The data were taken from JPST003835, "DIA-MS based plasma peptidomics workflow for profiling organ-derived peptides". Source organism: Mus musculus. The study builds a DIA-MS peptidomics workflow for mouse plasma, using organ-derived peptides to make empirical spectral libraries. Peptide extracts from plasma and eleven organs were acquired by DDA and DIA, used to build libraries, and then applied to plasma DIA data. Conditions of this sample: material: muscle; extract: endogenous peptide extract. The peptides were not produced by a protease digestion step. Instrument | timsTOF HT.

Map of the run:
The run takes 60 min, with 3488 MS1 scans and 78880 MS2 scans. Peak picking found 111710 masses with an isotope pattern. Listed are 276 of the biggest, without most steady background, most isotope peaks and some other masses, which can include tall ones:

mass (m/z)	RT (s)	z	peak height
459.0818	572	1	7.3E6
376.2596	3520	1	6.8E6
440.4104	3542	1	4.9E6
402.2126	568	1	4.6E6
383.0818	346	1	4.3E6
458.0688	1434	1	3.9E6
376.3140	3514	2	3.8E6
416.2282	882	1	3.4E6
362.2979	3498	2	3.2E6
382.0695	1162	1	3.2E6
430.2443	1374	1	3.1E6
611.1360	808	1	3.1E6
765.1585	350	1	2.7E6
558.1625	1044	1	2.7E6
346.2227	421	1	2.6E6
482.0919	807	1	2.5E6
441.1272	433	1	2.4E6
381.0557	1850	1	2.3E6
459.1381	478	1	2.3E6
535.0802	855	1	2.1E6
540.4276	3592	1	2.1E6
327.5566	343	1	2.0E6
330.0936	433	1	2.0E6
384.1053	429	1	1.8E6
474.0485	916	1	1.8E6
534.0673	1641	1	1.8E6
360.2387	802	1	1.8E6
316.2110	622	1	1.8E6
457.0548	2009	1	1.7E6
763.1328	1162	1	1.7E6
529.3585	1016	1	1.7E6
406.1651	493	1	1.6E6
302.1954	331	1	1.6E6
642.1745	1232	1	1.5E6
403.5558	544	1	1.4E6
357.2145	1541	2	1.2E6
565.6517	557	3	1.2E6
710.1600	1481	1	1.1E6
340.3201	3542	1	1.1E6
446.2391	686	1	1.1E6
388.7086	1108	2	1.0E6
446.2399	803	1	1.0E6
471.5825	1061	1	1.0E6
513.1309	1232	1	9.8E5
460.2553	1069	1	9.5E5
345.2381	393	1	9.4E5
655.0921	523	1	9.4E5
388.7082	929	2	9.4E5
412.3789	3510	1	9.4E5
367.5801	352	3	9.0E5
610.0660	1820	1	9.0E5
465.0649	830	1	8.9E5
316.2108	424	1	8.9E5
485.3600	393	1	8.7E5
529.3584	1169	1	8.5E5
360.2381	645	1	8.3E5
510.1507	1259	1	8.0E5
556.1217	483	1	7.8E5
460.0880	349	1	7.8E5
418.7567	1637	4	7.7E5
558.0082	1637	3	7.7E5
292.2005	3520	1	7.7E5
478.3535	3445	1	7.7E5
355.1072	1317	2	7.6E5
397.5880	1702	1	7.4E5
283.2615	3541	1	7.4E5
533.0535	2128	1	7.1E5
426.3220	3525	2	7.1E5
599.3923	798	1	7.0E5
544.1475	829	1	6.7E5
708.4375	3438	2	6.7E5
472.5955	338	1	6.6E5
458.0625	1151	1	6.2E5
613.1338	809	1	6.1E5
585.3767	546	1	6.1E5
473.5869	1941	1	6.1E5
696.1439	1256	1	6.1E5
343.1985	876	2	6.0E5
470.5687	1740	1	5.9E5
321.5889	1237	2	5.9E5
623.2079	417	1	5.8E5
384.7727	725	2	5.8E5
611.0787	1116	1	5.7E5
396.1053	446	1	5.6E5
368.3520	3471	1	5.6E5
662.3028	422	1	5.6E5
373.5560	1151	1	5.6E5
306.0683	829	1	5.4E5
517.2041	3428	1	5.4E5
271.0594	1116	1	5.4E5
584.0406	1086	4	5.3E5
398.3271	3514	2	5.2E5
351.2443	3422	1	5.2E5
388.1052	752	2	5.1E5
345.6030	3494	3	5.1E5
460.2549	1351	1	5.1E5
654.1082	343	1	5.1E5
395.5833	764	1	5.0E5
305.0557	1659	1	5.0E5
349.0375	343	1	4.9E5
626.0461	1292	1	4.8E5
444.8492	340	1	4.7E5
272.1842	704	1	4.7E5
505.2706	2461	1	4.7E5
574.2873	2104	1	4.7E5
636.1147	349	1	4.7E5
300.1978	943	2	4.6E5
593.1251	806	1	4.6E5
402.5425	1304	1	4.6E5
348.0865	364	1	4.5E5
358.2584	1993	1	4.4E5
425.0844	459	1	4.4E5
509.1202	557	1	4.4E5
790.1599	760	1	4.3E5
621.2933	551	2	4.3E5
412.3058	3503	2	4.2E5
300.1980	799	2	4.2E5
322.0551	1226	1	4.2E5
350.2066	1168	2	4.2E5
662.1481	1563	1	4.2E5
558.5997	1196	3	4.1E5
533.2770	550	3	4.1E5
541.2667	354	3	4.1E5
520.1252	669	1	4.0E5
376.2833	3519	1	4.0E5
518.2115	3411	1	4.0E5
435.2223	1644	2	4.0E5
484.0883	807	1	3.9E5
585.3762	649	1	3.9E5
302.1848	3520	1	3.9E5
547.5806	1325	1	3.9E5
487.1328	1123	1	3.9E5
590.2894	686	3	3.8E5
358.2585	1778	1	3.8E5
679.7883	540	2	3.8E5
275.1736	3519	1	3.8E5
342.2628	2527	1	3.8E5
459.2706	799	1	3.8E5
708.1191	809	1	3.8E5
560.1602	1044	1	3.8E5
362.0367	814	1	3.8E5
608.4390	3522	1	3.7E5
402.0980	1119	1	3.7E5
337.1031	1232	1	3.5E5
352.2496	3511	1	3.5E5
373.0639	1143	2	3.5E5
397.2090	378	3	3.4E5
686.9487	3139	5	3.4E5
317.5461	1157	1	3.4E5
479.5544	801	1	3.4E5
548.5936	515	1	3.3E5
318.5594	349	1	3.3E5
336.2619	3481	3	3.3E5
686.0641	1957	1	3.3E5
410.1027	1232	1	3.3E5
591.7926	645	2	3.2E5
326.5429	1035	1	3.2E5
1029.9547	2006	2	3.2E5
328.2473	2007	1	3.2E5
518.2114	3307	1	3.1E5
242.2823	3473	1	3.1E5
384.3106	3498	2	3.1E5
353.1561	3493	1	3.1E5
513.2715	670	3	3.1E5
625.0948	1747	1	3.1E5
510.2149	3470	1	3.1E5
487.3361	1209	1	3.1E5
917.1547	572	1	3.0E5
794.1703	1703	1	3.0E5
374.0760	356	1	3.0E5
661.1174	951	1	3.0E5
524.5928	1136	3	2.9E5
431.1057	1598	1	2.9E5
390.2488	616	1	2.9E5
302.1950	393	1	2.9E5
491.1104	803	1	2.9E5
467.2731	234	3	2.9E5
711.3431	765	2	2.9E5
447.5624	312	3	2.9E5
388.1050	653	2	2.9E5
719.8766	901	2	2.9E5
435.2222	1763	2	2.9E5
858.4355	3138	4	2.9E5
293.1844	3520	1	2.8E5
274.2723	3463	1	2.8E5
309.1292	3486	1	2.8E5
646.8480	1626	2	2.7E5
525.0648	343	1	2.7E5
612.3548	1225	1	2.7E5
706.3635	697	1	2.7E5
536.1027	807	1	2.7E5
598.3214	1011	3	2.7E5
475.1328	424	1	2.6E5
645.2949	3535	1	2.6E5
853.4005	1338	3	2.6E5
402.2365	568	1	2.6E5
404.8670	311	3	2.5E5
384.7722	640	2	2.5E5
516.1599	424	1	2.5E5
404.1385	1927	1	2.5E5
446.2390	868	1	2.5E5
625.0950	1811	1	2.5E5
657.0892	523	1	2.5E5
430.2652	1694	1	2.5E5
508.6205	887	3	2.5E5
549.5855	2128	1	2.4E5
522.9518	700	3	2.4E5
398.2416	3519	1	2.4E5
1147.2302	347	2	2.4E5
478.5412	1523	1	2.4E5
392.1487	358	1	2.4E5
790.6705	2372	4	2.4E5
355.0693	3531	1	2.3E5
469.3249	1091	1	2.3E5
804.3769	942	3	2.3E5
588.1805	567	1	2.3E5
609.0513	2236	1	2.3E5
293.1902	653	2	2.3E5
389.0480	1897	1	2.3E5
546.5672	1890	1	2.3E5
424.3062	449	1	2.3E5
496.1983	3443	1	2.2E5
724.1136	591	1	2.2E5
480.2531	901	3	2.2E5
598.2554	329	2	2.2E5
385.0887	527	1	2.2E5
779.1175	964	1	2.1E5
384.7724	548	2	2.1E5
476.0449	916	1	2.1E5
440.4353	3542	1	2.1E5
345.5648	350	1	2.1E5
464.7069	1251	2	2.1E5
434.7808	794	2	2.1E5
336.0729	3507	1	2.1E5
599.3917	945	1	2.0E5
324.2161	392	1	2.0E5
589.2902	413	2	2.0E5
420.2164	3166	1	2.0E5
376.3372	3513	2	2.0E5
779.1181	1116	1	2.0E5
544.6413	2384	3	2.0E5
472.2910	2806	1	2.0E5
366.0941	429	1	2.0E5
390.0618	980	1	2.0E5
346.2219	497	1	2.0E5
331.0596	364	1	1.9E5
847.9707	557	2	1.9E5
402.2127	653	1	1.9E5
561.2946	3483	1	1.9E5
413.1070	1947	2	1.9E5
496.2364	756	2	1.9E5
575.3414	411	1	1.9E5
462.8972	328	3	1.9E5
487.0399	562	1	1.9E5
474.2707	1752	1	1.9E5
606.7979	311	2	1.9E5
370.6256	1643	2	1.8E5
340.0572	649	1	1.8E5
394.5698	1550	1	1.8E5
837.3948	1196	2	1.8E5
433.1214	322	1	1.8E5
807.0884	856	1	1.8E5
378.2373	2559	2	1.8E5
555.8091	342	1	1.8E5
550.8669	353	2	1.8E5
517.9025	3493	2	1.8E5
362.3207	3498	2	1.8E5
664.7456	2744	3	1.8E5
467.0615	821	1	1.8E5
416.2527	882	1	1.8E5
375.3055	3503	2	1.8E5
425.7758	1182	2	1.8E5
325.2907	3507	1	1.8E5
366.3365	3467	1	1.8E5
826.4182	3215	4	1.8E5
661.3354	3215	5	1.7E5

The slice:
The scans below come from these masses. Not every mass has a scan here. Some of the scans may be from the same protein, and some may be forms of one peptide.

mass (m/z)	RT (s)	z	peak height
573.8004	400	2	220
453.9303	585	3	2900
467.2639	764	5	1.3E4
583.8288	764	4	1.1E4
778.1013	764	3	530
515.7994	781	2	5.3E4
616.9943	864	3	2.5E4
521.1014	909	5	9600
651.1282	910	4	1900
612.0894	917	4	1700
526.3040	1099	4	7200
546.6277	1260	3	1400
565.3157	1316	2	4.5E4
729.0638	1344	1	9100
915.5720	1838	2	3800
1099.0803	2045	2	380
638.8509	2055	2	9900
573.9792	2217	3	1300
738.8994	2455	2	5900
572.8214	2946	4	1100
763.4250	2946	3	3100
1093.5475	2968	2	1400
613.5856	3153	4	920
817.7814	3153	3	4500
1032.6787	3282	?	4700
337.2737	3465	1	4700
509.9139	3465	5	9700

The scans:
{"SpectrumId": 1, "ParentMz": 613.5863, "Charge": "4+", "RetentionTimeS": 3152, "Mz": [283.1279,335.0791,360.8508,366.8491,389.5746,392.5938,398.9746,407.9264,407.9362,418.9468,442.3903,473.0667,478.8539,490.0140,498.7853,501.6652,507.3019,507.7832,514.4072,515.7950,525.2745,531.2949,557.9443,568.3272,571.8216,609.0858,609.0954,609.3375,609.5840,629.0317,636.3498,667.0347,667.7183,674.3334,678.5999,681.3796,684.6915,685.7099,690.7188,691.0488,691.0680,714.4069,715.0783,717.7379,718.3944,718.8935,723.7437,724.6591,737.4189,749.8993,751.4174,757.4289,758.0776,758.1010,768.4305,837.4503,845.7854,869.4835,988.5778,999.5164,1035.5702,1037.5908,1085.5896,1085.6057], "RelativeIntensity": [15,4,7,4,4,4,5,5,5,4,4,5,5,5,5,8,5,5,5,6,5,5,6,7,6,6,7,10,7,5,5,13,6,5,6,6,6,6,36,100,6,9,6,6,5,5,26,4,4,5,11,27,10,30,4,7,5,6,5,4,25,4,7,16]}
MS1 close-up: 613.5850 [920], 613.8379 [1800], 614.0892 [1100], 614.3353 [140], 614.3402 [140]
Interpreted peaks: 283.1279 [y2 +TY], 837.4503 [y7], 667.0347 [b17³⁺], 1035.5702 [b18²⁺ +A], 690.7188 [b18³⁺], 723.7437 [b19³⁺ +V], 757.4289 [b20³⁺ +T], 1037.5908 [y18-H2O²⁺], 571.8216 [b10-NH3²⁺], 749.8993 [b13-NH3²⁺], 609.0858 [parent-H2O⁴⁺], 609.3375 [parent-NH3⁴⁺], 609.5840 [parent-NH3⁴⁺+i]
ID: EETRGVLKVFLENVIRDAVTY
Assignment confidence: 90%

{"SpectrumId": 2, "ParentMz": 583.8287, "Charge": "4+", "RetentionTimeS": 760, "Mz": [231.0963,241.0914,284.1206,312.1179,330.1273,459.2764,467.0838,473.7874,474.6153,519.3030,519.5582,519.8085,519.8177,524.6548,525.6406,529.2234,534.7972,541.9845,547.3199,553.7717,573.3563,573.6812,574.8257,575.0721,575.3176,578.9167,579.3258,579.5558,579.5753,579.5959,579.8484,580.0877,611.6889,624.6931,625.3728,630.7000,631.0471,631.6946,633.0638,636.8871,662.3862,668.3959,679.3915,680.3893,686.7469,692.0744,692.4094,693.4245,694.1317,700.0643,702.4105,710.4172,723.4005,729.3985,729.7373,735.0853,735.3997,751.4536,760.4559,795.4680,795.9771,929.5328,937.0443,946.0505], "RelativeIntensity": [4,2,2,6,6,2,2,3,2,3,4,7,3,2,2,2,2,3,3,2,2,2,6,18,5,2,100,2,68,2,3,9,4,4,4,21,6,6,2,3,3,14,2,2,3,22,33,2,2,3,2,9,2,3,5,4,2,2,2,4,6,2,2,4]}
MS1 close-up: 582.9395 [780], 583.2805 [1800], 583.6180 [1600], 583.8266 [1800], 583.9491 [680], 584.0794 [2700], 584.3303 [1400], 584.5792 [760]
Interpreted peaks: 636.8871 [y11²⁺], 710.4172 [y12²⁺ +F], 795.4680 [y14²⁺ +AV], 573.3563 [y15³⁺ +K], 611.6889 [y16³⁺ +D], 630.7000 [y17³⁺ +G], 668.3959 [y18³⁺ +L], 692.0744 [y19³⁺ +A], 519.3030 [y19⁴⁺], 735.0853 [y20³⁺ +E], 330.1273 [b3 +EEA], 729.3985 [b20³⁺], 751.4536 [y13-NH3²⁺], 937.0443 [y17-NH3²⁺], 312.1179 [b3-H2O], 231.0963 [a2], 579.3258 [parent-H2O⁴⁺], 579.5753 [parent-NH3⁴⁺], 519.5582 [y19⁴⁺+i], 519.8085 [y19⁴⁺+2i], 692.4094 [y19³⁺+i], 729.7373 [b20³⁺+i], 795.9771 [y14²⁺+i]
ID: EEALGDKAVFAGRKFRNPKAK
Assignment confidence: 99%

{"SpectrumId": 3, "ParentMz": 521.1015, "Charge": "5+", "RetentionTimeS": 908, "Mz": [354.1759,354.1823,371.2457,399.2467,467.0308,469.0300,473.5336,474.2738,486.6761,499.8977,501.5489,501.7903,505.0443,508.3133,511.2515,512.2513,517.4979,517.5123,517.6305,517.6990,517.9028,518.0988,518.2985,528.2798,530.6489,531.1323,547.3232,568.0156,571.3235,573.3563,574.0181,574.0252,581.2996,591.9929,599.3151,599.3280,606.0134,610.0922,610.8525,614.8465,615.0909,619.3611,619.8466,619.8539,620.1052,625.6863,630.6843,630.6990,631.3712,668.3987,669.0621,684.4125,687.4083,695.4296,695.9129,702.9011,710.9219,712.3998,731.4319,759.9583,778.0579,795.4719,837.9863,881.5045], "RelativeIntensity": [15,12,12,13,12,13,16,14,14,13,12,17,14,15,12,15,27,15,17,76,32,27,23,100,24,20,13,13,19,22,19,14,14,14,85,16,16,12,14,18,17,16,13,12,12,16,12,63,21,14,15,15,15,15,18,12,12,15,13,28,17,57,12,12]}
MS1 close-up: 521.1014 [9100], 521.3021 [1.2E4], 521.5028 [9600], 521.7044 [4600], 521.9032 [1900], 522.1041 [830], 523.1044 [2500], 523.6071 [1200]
Compared with scan 2, this peptide measures about 269.19 Da heavier. The peaks in common include that scan's y14²⁺, y15³⁺, y17³⁺ and y18³⁺. Shifted by that mass: scan 2's b3 to 599.3151 (b5 here).
Interpreted peaks: 759.9583 [y13²⁺], 795.4719 [y14²⁺ +A], 530.6489 [y14³⁺], 573.3563 [y15³⁺ +K], 630.6990 [y17³⁺ +GD], 668.3987 [y18³⁺ +L], 528.2798 [b4], 599.3151 [b5 +A], 712.3998 [b6 +L], 511.2515 [b4-NH3], 581.2996 [b5-H2O], 371.2457 [a3], 571.3235 [a5], 517.4979 [parent-H2O⁵⁺], 517.6990 [parent-NH3⁵⁺], 517.9028 [parent-NH3⁵⁺+i], 518.0988 [parent-NH3⁵⁺+2i], 518.2985 [parent-NH3⁵⁺+3i]
ID: RIEEALGDKAVFAGRKFRNPKAK
Assignment confidence: 90%

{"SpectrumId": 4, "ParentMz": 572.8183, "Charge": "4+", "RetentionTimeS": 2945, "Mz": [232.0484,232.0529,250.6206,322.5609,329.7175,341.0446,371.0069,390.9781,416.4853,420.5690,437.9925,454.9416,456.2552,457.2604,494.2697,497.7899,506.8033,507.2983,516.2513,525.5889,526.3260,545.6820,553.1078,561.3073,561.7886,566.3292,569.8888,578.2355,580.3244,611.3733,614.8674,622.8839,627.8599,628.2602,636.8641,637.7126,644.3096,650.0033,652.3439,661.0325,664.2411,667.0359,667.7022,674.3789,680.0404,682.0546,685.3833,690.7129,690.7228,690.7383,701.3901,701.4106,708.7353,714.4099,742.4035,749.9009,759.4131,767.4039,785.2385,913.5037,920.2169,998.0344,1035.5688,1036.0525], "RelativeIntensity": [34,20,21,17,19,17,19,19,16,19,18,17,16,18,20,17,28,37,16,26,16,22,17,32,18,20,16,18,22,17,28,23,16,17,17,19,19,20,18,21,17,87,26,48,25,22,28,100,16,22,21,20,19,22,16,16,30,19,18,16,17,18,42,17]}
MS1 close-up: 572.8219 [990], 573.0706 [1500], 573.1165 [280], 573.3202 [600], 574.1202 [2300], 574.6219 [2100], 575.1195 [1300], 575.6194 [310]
Against scan 1, this peptide measures about 163.07 Da lighter. The peaks in common include that scan's b17³⁺, b18²⁺ and b18³⁺. Moved by the same mass: scan 1's y7 to 674.3789 (y6 here).
Interpreted peaks: 561.3073 [y5], 674.3789 [y6 +I], 516.2513 [b4], 913.5037 [b8], 457.2604 [b8²⁺], 580.3244 [b10²⁺ +VF], 636.8641 [b11²⁺ +L], 701.3901 [b12²⁺ +E], 667.0359 [b17³⁺], 1035.5688 [b18²⁺ +A], 690.7129 [b18³⁺], 767.4039 [b7-H2O], 497.7899 [b9-H2O²⁺], 627.8599 [b11-H2O²⁺], 749.9009 [b13-NH3²⁺], 456.2552 [int IRDA]
ID: EETRGVLKVFLENVIRDAVT
Assignment confidence: 90%

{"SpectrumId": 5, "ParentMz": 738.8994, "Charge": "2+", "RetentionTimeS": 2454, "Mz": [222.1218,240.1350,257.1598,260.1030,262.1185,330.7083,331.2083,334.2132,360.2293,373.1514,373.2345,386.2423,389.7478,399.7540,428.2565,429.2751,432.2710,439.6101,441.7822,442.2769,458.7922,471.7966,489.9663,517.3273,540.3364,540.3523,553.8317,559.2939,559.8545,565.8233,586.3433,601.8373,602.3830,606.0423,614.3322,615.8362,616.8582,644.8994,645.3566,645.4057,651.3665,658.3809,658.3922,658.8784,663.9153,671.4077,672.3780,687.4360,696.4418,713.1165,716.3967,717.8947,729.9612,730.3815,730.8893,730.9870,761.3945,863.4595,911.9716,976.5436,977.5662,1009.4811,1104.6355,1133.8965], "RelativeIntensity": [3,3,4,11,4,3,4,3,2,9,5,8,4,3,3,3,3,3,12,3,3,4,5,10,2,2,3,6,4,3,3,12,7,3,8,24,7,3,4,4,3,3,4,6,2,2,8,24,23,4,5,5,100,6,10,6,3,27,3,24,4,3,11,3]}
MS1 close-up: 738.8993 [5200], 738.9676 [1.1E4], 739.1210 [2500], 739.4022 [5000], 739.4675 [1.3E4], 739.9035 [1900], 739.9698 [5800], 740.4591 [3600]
Interpreted peaks: 645.3566 [y5], 716.3967 [y6 +A], 863.4595 [y7 +F], 976.5436 [y8 +I], 1104.6355 [y9 +K], 616.8582 [y10²⁺ +Q], 373.1514 [b3 +[Acetyl]-AMQ], 614.3322 [b5 +KI], 761.3945 [b6 +F], 559.2939 [b9²⁺ +ARE], 615.8362 [b10²⁺ +I], 672.3780 [b11²⁺ +L], 730.3815 [parent-NH3²⁺], 730.8893 [parent-NH3²⁺+i]
ID: [Acetyl]-AMQKIFAREILD
Assignment confidence: 99%

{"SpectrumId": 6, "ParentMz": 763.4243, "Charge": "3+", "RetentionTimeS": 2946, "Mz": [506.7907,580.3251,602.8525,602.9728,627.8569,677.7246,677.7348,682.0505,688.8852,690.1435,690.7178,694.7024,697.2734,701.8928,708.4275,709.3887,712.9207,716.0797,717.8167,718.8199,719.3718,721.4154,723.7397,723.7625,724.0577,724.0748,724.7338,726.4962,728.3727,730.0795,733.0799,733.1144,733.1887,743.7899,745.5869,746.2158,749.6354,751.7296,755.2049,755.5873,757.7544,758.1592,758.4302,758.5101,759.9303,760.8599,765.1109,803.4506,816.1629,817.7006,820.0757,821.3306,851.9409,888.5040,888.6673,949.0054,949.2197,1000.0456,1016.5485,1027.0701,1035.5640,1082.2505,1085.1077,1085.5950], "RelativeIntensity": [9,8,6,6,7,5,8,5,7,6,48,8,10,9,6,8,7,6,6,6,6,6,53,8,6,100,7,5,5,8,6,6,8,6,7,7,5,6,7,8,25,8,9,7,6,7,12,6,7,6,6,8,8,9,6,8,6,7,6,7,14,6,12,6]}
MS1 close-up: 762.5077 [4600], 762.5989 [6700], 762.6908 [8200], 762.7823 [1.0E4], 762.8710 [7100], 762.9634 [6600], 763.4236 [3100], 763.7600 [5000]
Interpreted peaks: 1016.5485 [y9], 506.7907 [b9²⁺], 580.3251 [b10²⁺ +F], 1000.0456 [b17²⁺], 1035.5640 [b18²⁺ +A], 1085.1077 [b19²⁺ +V], 627.8569 [b11-H2O²⁺], 1027.0701 [b18-NH3²⁺], 757.7544 [parent-NH3³⁺]
ID: EETRGVLKVFLENVIRDAVT
Assignment confidence: 90%

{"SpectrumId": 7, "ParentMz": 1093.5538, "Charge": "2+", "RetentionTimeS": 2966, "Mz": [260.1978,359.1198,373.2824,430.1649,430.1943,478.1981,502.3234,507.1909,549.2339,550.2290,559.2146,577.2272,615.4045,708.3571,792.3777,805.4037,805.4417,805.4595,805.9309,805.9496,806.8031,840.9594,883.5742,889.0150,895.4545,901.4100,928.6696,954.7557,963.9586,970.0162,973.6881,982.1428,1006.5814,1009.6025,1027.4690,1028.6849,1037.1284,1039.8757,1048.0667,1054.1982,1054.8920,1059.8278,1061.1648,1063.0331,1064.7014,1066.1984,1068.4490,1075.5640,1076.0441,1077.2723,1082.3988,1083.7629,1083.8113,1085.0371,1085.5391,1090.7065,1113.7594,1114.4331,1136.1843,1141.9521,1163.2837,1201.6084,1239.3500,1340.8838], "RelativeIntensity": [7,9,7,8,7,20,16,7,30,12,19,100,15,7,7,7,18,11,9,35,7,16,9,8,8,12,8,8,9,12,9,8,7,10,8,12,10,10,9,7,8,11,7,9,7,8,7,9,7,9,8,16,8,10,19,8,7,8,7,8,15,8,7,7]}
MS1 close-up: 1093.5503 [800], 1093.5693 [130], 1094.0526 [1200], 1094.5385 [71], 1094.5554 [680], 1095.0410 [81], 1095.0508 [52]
Interpreted peaks: 260.1978 [y2 +LK], 373.2824 [y3 +L], 502.3234 [y4 +E], 615.4045 [y5 +L], 805.4417 [y14²⁺], 840.9594 [y15²⁺ +A], 359.1198 [b4], 577.2272 [b6 +FA], 901.4100 [b9 +PNI], 559.2146 [b6-H2O], 549.2339 [a6], 1085.0371 [parent-NH3²⁺], 805.9496 [y14²⁺+i], 1085.5391 [parent-NH3²⁺+i]
ID: DEGGFAPNILENNEALELLK
Assignment confidence: 90%

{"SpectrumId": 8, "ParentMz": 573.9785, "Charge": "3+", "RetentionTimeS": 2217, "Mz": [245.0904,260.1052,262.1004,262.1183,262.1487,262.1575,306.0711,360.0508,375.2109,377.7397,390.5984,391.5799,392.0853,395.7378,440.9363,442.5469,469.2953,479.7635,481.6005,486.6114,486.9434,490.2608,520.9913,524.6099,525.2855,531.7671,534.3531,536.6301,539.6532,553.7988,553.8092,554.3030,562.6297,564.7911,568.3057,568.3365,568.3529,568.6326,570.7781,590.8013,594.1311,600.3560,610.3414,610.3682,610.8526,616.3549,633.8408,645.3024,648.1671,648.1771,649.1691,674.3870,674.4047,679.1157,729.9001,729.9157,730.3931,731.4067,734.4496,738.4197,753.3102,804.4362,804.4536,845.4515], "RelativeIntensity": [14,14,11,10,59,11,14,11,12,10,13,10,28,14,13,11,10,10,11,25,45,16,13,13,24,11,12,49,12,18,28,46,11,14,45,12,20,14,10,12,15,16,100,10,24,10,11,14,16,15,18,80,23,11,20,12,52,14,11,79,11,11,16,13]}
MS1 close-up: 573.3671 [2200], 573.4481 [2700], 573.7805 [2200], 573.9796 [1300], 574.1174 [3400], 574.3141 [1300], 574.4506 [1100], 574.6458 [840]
Interpreted peaks: 262.1487 [y2 +SR], 490.2608 [y4 +LD], 553.7988 [y9²⁺], 610.3414 [y10²⁺ +I], 674.3870 [y11²⁺ +K], 738.4197 [y12²⁺ +Q], 729.9001 [b12²⁺], 568.3057 [parent-NH3³⁺], 375.2109 [int FAR]
ID: [Acetyl]-AMQKIFAREILDSR
Assignment confidence: 90%

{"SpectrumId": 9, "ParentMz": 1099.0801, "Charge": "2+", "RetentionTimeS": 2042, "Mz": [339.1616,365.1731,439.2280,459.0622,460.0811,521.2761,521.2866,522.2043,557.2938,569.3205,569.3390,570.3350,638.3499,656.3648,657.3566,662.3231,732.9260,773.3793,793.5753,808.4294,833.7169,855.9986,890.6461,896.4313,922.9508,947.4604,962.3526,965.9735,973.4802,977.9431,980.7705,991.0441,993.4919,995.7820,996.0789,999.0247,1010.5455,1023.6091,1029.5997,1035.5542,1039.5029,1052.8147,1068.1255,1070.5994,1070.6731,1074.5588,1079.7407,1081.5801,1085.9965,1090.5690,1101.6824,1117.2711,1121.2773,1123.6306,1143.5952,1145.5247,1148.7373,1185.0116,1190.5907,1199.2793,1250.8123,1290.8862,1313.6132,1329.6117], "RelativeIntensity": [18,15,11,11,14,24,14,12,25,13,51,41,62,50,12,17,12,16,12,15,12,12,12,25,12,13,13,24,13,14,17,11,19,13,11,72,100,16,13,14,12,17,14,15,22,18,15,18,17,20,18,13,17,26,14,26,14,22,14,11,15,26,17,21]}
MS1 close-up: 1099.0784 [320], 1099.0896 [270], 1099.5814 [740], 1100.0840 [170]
Interpreted peaks: 569.3205 [y5], 1010.5455 [y10], 1123.6306 [y11 +L], 999.0247 [y20²⁺], 557.2938 [b6], 656.3648 [b7 +V], 973.4802 [b10 +TSE], 638.3499 [b7-H2O], 1090.5690 [parent-NH3²⁺]
ID: SLPSTAVTSETLPGSLSPPVEK
Assignment confidence: 90%

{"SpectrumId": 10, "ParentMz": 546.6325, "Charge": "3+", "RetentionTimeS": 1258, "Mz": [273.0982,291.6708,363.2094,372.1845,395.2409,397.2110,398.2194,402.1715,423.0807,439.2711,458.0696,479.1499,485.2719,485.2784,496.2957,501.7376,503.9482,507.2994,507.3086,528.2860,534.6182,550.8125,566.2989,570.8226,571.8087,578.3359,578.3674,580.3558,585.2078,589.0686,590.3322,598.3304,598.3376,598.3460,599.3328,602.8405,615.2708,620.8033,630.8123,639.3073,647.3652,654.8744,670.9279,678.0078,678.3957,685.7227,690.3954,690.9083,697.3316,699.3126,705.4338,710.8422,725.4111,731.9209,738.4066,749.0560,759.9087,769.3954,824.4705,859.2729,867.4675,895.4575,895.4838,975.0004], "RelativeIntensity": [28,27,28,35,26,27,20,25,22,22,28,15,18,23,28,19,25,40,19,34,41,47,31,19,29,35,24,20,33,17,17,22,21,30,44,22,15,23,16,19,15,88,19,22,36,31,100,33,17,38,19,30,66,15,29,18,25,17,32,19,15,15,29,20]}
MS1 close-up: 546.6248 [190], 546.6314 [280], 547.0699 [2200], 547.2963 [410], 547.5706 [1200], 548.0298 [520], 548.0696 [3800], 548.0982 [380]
Interpreted peaks: 507.2994 [y4], 578.3359 [y5 +A], 725.4111 [y6 +F], 363.2094 [y6²⁺], 824.4705 [y7 +V], 598.3304 [y11²⁺], 654.8744 [y12²⁺ +L], 690.3954 [y13²⁺ +A], 615.2708 [b6], 372.1845 [b7²⁺ +K], 566.2989 [b11²⁺], 895.4575 [b9-H2O]
ID: EEALGDKAVFAGRKF
Assignment confidence: 90%

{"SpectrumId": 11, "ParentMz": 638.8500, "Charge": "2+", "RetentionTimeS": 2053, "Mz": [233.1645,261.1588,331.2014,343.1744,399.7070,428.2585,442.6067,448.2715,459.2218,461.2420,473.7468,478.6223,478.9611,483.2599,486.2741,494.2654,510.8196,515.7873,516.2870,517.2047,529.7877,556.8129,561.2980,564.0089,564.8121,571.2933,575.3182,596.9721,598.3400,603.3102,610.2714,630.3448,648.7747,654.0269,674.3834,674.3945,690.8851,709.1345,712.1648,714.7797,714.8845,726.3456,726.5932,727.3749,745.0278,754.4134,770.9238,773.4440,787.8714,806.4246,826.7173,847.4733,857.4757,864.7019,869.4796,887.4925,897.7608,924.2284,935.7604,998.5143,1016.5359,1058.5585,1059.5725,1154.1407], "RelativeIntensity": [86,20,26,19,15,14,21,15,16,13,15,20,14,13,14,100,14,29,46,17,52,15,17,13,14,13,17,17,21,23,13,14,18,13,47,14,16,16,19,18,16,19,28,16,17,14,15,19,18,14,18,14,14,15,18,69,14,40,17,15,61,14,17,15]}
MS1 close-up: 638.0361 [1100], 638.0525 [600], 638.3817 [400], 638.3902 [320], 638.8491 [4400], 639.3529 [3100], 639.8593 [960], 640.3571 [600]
Relative to scan 4, the neutral mass is about 1011.56 Da lighter. The peaks in common include that scan's y5 and y6. Moved by the same mass, divided by the ion's charge: scan 4's b18²⁺ to 529.7877 (b9²⁺ here).
Interpreted peaks: 561.2980 [y5], 674.3834 [y6 +I], 773.4440 [y7 +V], 887.4925 [y8 +N], 1016.5359 [y9 +E], 261.1588 [b2 +FL], 603.3102 [b5 +ENV], 494.2654 [b8²⁺ +IRD], 1058.5585 [b9 +A], 529.7877 [b9²⁺], 869.4796 [y8-H2O], 998.5143 [y9-H2O], 233.1645 [a2], 575.3182 [a5], 343.1744 [int RDA]
ID: FLENVIRDAVT
Assignment confidence: 99%

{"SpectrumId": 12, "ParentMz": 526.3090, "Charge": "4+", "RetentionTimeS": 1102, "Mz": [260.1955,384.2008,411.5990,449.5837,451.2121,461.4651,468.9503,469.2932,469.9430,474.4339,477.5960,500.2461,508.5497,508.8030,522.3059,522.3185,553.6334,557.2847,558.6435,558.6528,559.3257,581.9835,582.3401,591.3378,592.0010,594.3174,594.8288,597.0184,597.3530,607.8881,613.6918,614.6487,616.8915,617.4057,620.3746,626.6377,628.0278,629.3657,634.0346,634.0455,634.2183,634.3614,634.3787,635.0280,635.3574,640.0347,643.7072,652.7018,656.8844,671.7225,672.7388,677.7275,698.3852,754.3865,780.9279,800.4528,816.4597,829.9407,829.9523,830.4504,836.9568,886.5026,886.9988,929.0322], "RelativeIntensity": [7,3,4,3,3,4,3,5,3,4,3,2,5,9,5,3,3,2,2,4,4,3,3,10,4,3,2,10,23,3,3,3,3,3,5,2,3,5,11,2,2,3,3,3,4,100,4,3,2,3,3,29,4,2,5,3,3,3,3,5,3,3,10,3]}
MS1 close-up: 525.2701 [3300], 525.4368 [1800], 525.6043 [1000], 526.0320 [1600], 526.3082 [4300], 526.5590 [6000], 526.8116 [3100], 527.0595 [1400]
Interpreted peaks: 260.1955 [y2 +LK], 616.8915 [y11²⁺], 411.5990 [y11³⁺], 468.9503 [y13³⁺ +GD], 559.3257 [y15³⁺ +RD], 597.0184 [y16³⁺ +L], 640.0347 [y17³⁺ +E], 677.7275 [y18³⁺ +L], 508.5497 [y18⁴⁺], 698.3852 [b6], 581.9835 [b16³⁺], 652.7018 [b18³⁺ +VL], 886.5026 [y16-NH3²⁺], 508.8030 [y18⁴⁺+i]
ID: ALELRDGDKARYLGKGVLK
Assignment confidence: 98%

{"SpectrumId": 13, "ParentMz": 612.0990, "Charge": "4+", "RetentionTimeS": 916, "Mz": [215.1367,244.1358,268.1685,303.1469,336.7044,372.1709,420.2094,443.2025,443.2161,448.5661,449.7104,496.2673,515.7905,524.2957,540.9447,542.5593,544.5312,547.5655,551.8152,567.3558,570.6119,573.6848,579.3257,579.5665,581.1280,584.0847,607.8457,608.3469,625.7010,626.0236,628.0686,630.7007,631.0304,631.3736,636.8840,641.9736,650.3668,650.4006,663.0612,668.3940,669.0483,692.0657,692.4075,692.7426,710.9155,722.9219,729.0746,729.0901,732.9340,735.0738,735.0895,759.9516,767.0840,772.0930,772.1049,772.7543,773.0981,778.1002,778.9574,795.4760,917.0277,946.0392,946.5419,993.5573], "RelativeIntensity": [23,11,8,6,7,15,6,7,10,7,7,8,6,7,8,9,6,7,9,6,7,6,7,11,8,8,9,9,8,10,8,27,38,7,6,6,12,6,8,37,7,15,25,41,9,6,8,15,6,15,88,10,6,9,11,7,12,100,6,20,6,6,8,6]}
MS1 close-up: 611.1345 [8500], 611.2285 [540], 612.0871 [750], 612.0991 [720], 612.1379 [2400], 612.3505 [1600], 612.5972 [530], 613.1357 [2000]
Compared with scan 2, this peptide measures about 113.08 Da heavier. The peaks in common include that scan's y11²⁺, y14²⁺, y17³⁺, y18³⁺, y19³⁺ and y20³⁺. Shifted by that mass, divided by the ion's charge: that scan's b3 to 443.2161 (b4 here), b20³⁺ to 767.0840 (b21³⁺ here).
Interpreted peaks: 636.8840 [y11²⁺], 759.9516 [y13²⁺ +VF], 795.4760 [y14²⁺ +A], 917.0277 [y16²⁺ +DK], 630.7007 [y17³⁺ +G], 668.3940 [y18³⁺ +L], 692.0657 [y19³⁺ +A], 735.0895 [y20³⁺ +E], 778.1002 [y21³⁺ +E], 372.1709 [b3 +IEE], 443.2161 [b4 +A], 767.0840 [b21³⁺], 993.5573 [y18-NH3²⁺], 420.2094 [b8-NH3²⁺], 215.1367 [a2], 607.8457 [parent-NH3⁴⁺], 631.0304 [y17³⁺+i]
ID: IEEALGDKAVFAGRKFRNPKAK
Assignment confidence: 90%

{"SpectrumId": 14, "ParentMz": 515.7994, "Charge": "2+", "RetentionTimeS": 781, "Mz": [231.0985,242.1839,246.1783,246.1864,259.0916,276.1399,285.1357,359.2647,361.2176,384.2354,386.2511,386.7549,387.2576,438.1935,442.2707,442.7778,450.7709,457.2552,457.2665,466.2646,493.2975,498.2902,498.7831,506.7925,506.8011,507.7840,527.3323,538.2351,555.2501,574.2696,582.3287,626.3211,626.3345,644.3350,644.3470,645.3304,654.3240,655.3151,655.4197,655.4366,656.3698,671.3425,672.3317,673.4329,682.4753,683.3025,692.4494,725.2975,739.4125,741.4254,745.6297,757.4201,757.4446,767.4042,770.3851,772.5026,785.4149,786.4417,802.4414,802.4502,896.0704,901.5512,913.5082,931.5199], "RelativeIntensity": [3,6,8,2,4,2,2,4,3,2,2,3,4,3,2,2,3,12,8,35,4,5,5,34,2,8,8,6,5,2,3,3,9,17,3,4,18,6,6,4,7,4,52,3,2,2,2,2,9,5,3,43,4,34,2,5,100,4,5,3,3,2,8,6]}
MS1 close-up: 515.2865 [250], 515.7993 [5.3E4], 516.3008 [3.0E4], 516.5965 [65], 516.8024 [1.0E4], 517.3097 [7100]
Interpreted peaks: 246.1783 [y2 +KV], 359.2647 [y3 +L], 772.5026 [y7], 386.7549 [y7²⁺], 901.5512 [y8 +E], 259.0916 [b2 +EE], 672.3317 [b6], 785.4149 [b7 +L], 913.5082 [b8 +K], 457.2552 [b8²⁺], 442.2707 [y8-H2O²⁺], 555.2501 [b5-H2O], 654.3240 [b6-H2O], 767.4042 [b7-H2O], 231.0985 [a2], 644.3350 [a6], 757.4201 [a7], 506.7925 [parent-H2O²⁺], 242.1839 [int LK]
ID: EETRGVLKV
Assignment confidence: 99%

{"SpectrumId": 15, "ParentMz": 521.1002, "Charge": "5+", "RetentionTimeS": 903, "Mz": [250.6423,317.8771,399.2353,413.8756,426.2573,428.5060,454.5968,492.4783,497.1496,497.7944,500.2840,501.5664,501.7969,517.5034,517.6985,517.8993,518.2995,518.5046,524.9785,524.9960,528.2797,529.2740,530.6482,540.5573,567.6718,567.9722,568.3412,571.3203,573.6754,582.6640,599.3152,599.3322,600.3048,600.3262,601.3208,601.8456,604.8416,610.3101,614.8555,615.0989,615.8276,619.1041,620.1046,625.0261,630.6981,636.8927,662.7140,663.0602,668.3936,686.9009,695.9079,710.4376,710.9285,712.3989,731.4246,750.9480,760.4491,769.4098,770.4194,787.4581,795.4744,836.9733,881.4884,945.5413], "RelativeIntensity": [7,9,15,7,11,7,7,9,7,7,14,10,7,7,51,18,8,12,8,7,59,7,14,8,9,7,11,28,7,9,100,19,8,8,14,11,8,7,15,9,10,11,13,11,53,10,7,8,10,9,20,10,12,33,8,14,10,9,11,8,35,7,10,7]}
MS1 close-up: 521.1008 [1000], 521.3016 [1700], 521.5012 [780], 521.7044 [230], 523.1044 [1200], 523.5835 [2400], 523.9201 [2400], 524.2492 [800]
The same precursor as scan 3 and at about the same time. Shared peaks include scan 3's b4, b5, b6, y14²⁺, y14³⁺, y17³⁺ and y18³⁺.
Interpreted peaks: 636.8927 [y11²⁺], 795.4744 [y14²⁺ +AVF], 530.6482 [y14³⁺], 945.5413 [y17²⁺ +GDK], 630.6981 [y17³⁺], 668.3936 [y18³⁺ +L], 399.2353 [b3 +RIE], 528.2797 [b4 +E], 599.3152 [b5 +A], 712.3989 [b6 +L], 500.2840 [a4], 571.3203 [a5], 517.5034 [parent-H2O⁵⁺], 517.6985 [parent-NH3⁵⁺], 517.8993 [parent-NH3⁵⁺+i]
ID: RIEEALGDKAVFAGRKFRNPKAK
Assignment confidence: 90%

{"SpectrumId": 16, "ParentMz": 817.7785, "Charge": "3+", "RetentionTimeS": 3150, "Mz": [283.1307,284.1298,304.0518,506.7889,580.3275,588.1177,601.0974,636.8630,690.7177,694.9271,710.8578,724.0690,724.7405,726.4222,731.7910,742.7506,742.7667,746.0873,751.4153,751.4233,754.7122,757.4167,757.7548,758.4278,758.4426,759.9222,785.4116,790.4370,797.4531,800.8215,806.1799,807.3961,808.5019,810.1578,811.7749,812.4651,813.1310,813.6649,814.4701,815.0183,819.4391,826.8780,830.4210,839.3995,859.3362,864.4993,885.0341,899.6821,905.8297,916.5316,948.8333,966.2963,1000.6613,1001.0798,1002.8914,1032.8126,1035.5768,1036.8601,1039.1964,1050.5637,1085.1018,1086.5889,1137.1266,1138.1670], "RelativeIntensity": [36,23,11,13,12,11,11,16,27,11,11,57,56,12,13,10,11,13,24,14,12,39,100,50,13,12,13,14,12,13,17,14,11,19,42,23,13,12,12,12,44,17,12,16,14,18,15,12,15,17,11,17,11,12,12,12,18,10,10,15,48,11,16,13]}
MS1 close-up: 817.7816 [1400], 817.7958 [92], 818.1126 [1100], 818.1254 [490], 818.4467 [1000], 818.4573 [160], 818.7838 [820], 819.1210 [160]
Against scan 6, the neutral mass is about 163.06 Da heavier. Shared peaks include that scan's b9²⁺, b10²⁺, b18²⁺ and b19²⁺.
Interpreted peaks: 283.1307 [y2 +TY], 1050.5637 [y9], 785.4116 [b7], 506.7889 [b9²⁺ +KV], 580.3275 [b10²⁺ +F], 636.8630 [b11²⁺ +L], 864.4993 [b15²⁺], 1035.5768 [b18²⁺ +RDA], 1085.1018 [b19²⁺ +V], 819.4391 [y7-H2O], 757.4167 [a7], 811.7749 [parent-H2O³⁺]
ID: EETRGVLKVFLENVIRDAVTY
Assignment confidence: 90%

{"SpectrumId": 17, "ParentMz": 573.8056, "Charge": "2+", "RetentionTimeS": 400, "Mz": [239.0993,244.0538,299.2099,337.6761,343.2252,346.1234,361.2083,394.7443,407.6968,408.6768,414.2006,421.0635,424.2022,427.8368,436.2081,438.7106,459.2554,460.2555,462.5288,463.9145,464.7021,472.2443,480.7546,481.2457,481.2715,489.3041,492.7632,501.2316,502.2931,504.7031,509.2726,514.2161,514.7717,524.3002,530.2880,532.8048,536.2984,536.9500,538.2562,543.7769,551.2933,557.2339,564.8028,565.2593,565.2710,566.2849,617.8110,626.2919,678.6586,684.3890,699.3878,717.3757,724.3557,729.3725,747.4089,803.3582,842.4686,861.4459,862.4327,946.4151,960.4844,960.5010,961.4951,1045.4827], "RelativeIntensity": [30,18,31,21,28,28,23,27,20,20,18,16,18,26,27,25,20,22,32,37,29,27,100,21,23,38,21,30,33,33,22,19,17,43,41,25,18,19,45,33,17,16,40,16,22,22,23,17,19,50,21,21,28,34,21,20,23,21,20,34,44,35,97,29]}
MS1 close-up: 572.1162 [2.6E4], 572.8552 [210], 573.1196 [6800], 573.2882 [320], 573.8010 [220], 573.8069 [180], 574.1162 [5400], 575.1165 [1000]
Interpreted peaks: 361.2083 [y3 +VDK], 489.3041 [y4 +K], 960.5010 [y8], 480.7546 [y8²⁺], 530.2880 [y9²⁺ +V], 729.3725 [y6-NH3], 472.2443 [y8-NH3²⁺], 564.8028 [parent-H2O²⁺]
ID: SVVDQEKVDK
Assignment confidence: 98%

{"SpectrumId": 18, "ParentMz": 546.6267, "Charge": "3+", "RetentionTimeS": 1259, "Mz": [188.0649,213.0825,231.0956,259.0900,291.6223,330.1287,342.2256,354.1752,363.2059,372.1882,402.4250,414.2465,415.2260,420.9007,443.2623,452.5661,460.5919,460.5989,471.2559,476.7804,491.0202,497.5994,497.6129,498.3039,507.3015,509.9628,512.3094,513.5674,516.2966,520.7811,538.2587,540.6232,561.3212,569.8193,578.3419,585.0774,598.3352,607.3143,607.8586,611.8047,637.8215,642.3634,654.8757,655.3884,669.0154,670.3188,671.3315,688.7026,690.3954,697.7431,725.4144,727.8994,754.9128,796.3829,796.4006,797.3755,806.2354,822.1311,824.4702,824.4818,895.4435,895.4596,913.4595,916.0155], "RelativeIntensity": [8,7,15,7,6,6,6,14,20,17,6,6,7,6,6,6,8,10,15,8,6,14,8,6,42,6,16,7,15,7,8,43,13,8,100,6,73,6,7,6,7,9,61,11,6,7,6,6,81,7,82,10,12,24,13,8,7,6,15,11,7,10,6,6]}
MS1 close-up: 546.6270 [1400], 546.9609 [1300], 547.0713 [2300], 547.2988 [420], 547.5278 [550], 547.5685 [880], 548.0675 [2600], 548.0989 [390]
Same precursor as scan 10 and at about the same time. Shared peaks include scan 10's y4, y5, y6, y6²⁺, y7, y11²⁺, y12²⁺ and y13²⁺.
Interpreted peaks: 507.3015 [y4], 578.3419 [y5 +A], 725.4144 [y6 +F], 363.2059 [y6²⁺], 824.4818 [y7 +V], 512.3094 [y9²⁺ +KA], 569.8193 [y10²⁺ +D], 598.3352 [y11²⁺ +G], 654.8757 [y12²⁺ +L], 690.3954 [y13²⁺ +A], 460.5989 [y13³⁺], 754.9128 [y14²⁺ +E], 259.0900 [b2 +EE], 330.1287 [b3 +A], 372.1882 [b7²⁺], 913.4595 [b9 +AV], 561.3212 [y5-NH3], 796.3829 [b8-H2O], 797.3755 [b8-NH3], 895.4596 [b9-H2O], 727.8994 [b14-H2O²⁺], 231.0956 [a2], 540.6232 [parent-H2O³⁺], 342.2256 [int GRK]
ID: EEALGDKAVFAGRKF
Assignment confidence: 99%

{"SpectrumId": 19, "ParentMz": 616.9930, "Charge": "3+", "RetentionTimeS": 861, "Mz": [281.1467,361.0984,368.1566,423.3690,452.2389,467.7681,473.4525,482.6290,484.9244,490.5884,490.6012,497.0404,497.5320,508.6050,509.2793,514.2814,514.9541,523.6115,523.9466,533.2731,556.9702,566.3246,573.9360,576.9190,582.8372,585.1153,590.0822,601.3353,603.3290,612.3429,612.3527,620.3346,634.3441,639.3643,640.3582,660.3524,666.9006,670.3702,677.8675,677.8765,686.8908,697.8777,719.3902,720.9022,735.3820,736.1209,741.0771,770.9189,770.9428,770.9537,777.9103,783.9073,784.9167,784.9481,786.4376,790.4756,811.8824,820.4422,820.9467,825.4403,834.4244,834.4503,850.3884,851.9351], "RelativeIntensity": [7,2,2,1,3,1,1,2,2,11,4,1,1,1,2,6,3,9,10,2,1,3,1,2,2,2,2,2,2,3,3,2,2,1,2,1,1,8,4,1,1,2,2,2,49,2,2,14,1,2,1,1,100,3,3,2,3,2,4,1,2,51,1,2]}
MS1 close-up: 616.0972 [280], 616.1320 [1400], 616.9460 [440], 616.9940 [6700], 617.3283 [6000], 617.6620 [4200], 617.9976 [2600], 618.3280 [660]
Interpreted peaks: 281.1467 [y2 +VY], 368.1566 [b3 +TEH], 612.3429 [b11²⁺], 677.8675 [b12²⁺ +M], 735.3820 [b13²⁺ +D], 784.9167 [b14²⁺ +V], 834.4503 [b15²⁺ +V], 467.7681 [b8-H2O²⁺], 825.4403 [b15-H2O²⁺]
ID: TEHAKRKTVTAMDVVY
Assignment confidence: 90%

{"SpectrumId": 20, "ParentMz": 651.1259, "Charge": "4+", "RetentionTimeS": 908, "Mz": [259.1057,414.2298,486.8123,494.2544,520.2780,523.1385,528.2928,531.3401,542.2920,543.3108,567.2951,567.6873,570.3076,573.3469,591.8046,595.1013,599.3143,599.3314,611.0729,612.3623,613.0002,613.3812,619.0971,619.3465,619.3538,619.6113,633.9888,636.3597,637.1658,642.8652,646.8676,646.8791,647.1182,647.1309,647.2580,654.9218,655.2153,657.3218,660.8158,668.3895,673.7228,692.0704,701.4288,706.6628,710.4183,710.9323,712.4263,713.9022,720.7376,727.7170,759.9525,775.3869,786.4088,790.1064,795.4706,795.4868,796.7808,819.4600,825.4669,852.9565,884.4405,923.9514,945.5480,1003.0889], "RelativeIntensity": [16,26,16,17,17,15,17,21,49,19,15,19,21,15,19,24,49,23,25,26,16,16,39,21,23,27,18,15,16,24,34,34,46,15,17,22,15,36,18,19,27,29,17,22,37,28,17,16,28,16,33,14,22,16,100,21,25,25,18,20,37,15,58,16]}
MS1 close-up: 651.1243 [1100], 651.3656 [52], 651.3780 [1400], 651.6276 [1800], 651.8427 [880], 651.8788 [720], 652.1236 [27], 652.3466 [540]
Same neutral mass as scan 3, in a different charge state and at about the same time. Recurring here: scan 3's b5, y13²⁺, y14²⁺, y15³⁺ and y18³⁺.
Interpreted peaks: 710.4183 [y12²⁺], 759.9525 [y13²⁺ +V], 795.4706 [y14²⁺ +A], 573.3469 [y15³⁺ +K], 945.5480 [y17²⁺ +GD], 668.3895 [y18³⁺ +L], 692.0704 [y19³⁺ +A], 599.3143 [b5], 884.4405 [b8 +LGD], 542.2920 [b10²⁺ +KA], 646.8676 [parent-NH3⁴⁺], 647.1182 [parent-NH3⁴⁺+i]
ID: RIEEALGDKAVFAGRKFRNPKAK
Assignment confidence: 90%

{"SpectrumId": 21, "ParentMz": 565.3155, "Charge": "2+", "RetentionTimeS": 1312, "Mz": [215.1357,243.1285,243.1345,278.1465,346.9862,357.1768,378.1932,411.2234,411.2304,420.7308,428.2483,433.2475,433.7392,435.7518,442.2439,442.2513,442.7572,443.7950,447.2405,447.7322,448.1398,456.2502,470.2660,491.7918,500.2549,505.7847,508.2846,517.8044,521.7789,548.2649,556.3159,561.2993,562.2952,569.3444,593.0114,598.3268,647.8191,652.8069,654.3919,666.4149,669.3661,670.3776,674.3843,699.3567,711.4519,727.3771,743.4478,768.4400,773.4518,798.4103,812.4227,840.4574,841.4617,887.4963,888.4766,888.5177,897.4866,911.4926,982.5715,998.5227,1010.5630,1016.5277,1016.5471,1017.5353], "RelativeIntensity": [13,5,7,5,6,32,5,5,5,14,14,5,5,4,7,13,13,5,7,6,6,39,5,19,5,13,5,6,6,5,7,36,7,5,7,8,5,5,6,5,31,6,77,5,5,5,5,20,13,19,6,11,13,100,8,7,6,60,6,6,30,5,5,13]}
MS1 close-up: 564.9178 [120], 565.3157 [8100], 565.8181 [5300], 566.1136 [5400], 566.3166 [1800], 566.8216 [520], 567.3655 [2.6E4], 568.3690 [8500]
Compared with scan 11, the neutral mass is about 147.07 Da lighter. Shared peaks include scan 11's y5, y6, y7, y8 and y9. Moved by the same mass, divided by the ion's charge: that scan's b5 to 456.2502 (b4 here), b8²⁺ to 420.7308 (b7²⁺ here), b9 to 911.4926 (b8 here).
Interpreted peaks: 561.2993 [y5], 674.3843 [y6 +I], 773.4518 [y7 +V], 887.4963 [y8 +N], 1016.5277 [y9 +E], 243.1345 [b2 +LE], 357.1768 [b3 +N], 456.2502 [b4 +V], 840.4574 [b7 +IRD], 420.7308 [b7²⁺], 911.4926 [b8 +A], 1010.5630 [b9 +V], 505.7847 [b9²⁺], 998.5227 [y9-H2O], 500.2549 [y9-NH3²⁺], 447.2405 [b8-H2O²⁺], 447.7322 [b8-NH3²⁺], 215.1357 [a2], 428.2483 [a4], 982.5715 [a9], 442.2439 [int RDAV]
ID: LENVIRDAVT
Assignment confidence: 99%

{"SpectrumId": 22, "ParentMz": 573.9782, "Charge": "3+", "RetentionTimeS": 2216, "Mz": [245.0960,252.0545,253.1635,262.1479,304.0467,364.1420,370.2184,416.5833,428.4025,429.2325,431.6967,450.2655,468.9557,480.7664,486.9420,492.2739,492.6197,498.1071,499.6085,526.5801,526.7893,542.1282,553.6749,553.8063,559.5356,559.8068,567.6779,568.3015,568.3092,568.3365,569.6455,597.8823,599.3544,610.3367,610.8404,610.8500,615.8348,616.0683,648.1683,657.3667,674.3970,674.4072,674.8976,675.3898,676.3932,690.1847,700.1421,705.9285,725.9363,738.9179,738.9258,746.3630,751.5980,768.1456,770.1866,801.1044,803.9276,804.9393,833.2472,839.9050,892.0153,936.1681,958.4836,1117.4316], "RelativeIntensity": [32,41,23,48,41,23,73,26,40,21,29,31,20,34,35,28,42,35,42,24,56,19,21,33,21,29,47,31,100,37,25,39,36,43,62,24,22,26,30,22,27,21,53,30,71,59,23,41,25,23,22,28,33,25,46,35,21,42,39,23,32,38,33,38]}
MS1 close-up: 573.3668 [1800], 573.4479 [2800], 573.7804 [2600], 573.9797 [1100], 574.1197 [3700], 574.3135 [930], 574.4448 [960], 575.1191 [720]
Same precursor as scan 8 and at about the same time. Recurring here: that scan's y2, y9²⁺, y10²⁺ and y11²⁺.
Interpreted peaks: 262.1479 [y2 +SR], 553.8063 [y9²⁺], 610.3367 [y10²⁺ +I], 674.3970 [y11²⁺ +K], 803.9276 [y13²⁺ +MQ], 245.0960 [b2 +[Acetyl]-AM], 615.8348 [b10²⁺], 568.3015 [parent-NH3³⁺], 610.8404 [y10²⁺+i]
ID: [Acetyl]-AMQKIFAREILDSR
Assignment confidence: 90%

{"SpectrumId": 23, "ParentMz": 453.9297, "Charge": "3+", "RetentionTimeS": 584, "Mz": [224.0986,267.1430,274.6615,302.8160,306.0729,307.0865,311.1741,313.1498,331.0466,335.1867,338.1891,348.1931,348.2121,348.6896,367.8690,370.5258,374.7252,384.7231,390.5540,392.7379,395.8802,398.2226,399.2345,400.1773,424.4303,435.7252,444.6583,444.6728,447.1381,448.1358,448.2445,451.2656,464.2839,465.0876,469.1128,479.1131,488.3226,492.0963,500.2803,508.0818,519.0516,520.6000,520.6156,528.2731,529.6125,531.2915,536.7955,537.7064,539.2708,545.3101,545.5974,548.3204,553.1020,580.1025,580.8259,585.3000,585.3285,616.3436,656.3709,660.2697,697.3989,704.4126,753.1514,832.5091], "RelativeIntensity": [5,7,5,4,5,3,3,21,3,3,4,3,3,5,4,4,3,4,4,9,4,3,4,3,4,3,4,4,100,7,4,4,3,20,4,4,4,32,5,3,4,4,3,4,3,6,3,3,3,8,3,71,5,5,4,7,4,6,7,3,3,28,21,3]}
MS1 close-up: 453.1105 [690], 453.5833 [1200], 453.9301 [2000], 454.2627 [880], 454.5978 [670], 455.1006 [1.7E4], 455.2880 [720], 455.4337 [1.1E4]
Interpreted peaks: 451.2656 [y3 +LYR], 548.3204 [y4 +P], 274.6615 [y4²⁺], 704.4126 [y6 +GV], 832.5091 [y7 +K], 580.8259 [y11²⁺], 616.3436 [y12²⁺ +A], 399.2345 [b5], 528.2731 [b6 +E], 656.3709 [b7 +K], 531.2915 [y4-NH3], 311.1741 [b4-NH3], 348.1931 [b8-H2O²⁺], 348.6896 [b8-NH3²⁺], 398.2226 [b9-NH3²⁺], 500.2803 [a6]
ID: KAGAAEKGVPLYR
Assignment confidence: 99%

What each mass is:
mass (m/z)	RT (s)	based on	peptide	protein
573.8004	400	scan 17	SVVDQEKVDK	Eno3
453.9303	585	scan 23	KAGAAEKGVPLYR	Eno3
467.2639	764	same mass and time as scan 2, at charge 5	EEALGDKAVFAGRKFRNPKAK	Eno3
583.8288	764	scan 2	EEALGDKAVFAGRKFRNPKAK	Eno3
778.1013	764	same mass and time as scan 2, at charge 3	EEALGDKAVFAGRKFRNPKAK	Eno3
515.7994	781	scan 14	EETRGVLKV	H4c1
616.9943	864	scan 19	TEHAKRKTVTAMDVVY	H4c1
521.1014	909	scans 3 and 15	RIEEALGDKAVFAGRKFRNPKAK	Eno3
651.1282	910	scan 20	RIEEALGDKAVFAGRKFRNPKAK	Eno3
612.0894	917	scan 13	IEEALGDKAVFAGRKFRNPKAK	Eno3
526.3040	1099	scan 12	ALELRDGDKARYLGKGVLK	Eno3
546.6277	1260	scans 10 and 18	EEALGDKAVFAGRKF	Eno3
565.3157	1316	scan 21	LENVIRDAVT	H4c1
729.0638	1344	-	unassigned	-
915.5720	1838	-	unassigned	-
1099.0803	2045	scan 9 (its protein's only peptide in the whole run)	SLPSTAVTSETLPGSLSPPVEK	Dlg1 (rests on one peptide)
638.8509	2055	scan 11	FLENVIRDAVT	H4c1
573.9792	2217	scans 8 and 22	[Acetyl]-AMQKIFAREILDSR	Eno3
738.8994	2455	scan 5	[Acetyl]-AMQKIFAREILD	Eno3
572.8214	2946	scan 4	EETRGVLKVFLENVIRDAVT	H4c1
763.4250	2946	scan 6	EETRGVLKVFLENVIRDAVT	H4c1
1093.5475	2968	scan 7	DEGGFAPNILENNEALELLK	Eno3
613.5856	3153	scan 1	EETRGVLKVFLENVIRDAVTY	H4c1
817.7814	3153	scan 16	EETRGVLKVFLENVIRDAVTY	H4c1
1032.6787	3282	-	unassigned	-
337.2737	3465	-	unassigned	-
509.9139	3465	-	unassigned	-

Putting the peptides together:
- Scans 1, 4, 6, 11, 14, 16, 19 and 21: 6 peptides of Histone H4 (H4c1, P62806). These scans cover residues 53-89 of its 103 residues.
- Scans 2, 3, 5, 7, 8, 10, 12, 13, 15, 17, 18, 20, 22 and 23: 10 peptides of Beta-enolase (Eno3, P21550). These scans cover residues 2-15, 46-64, 83-92, 120-132, 209-228 and 412-434 of its 434 residues.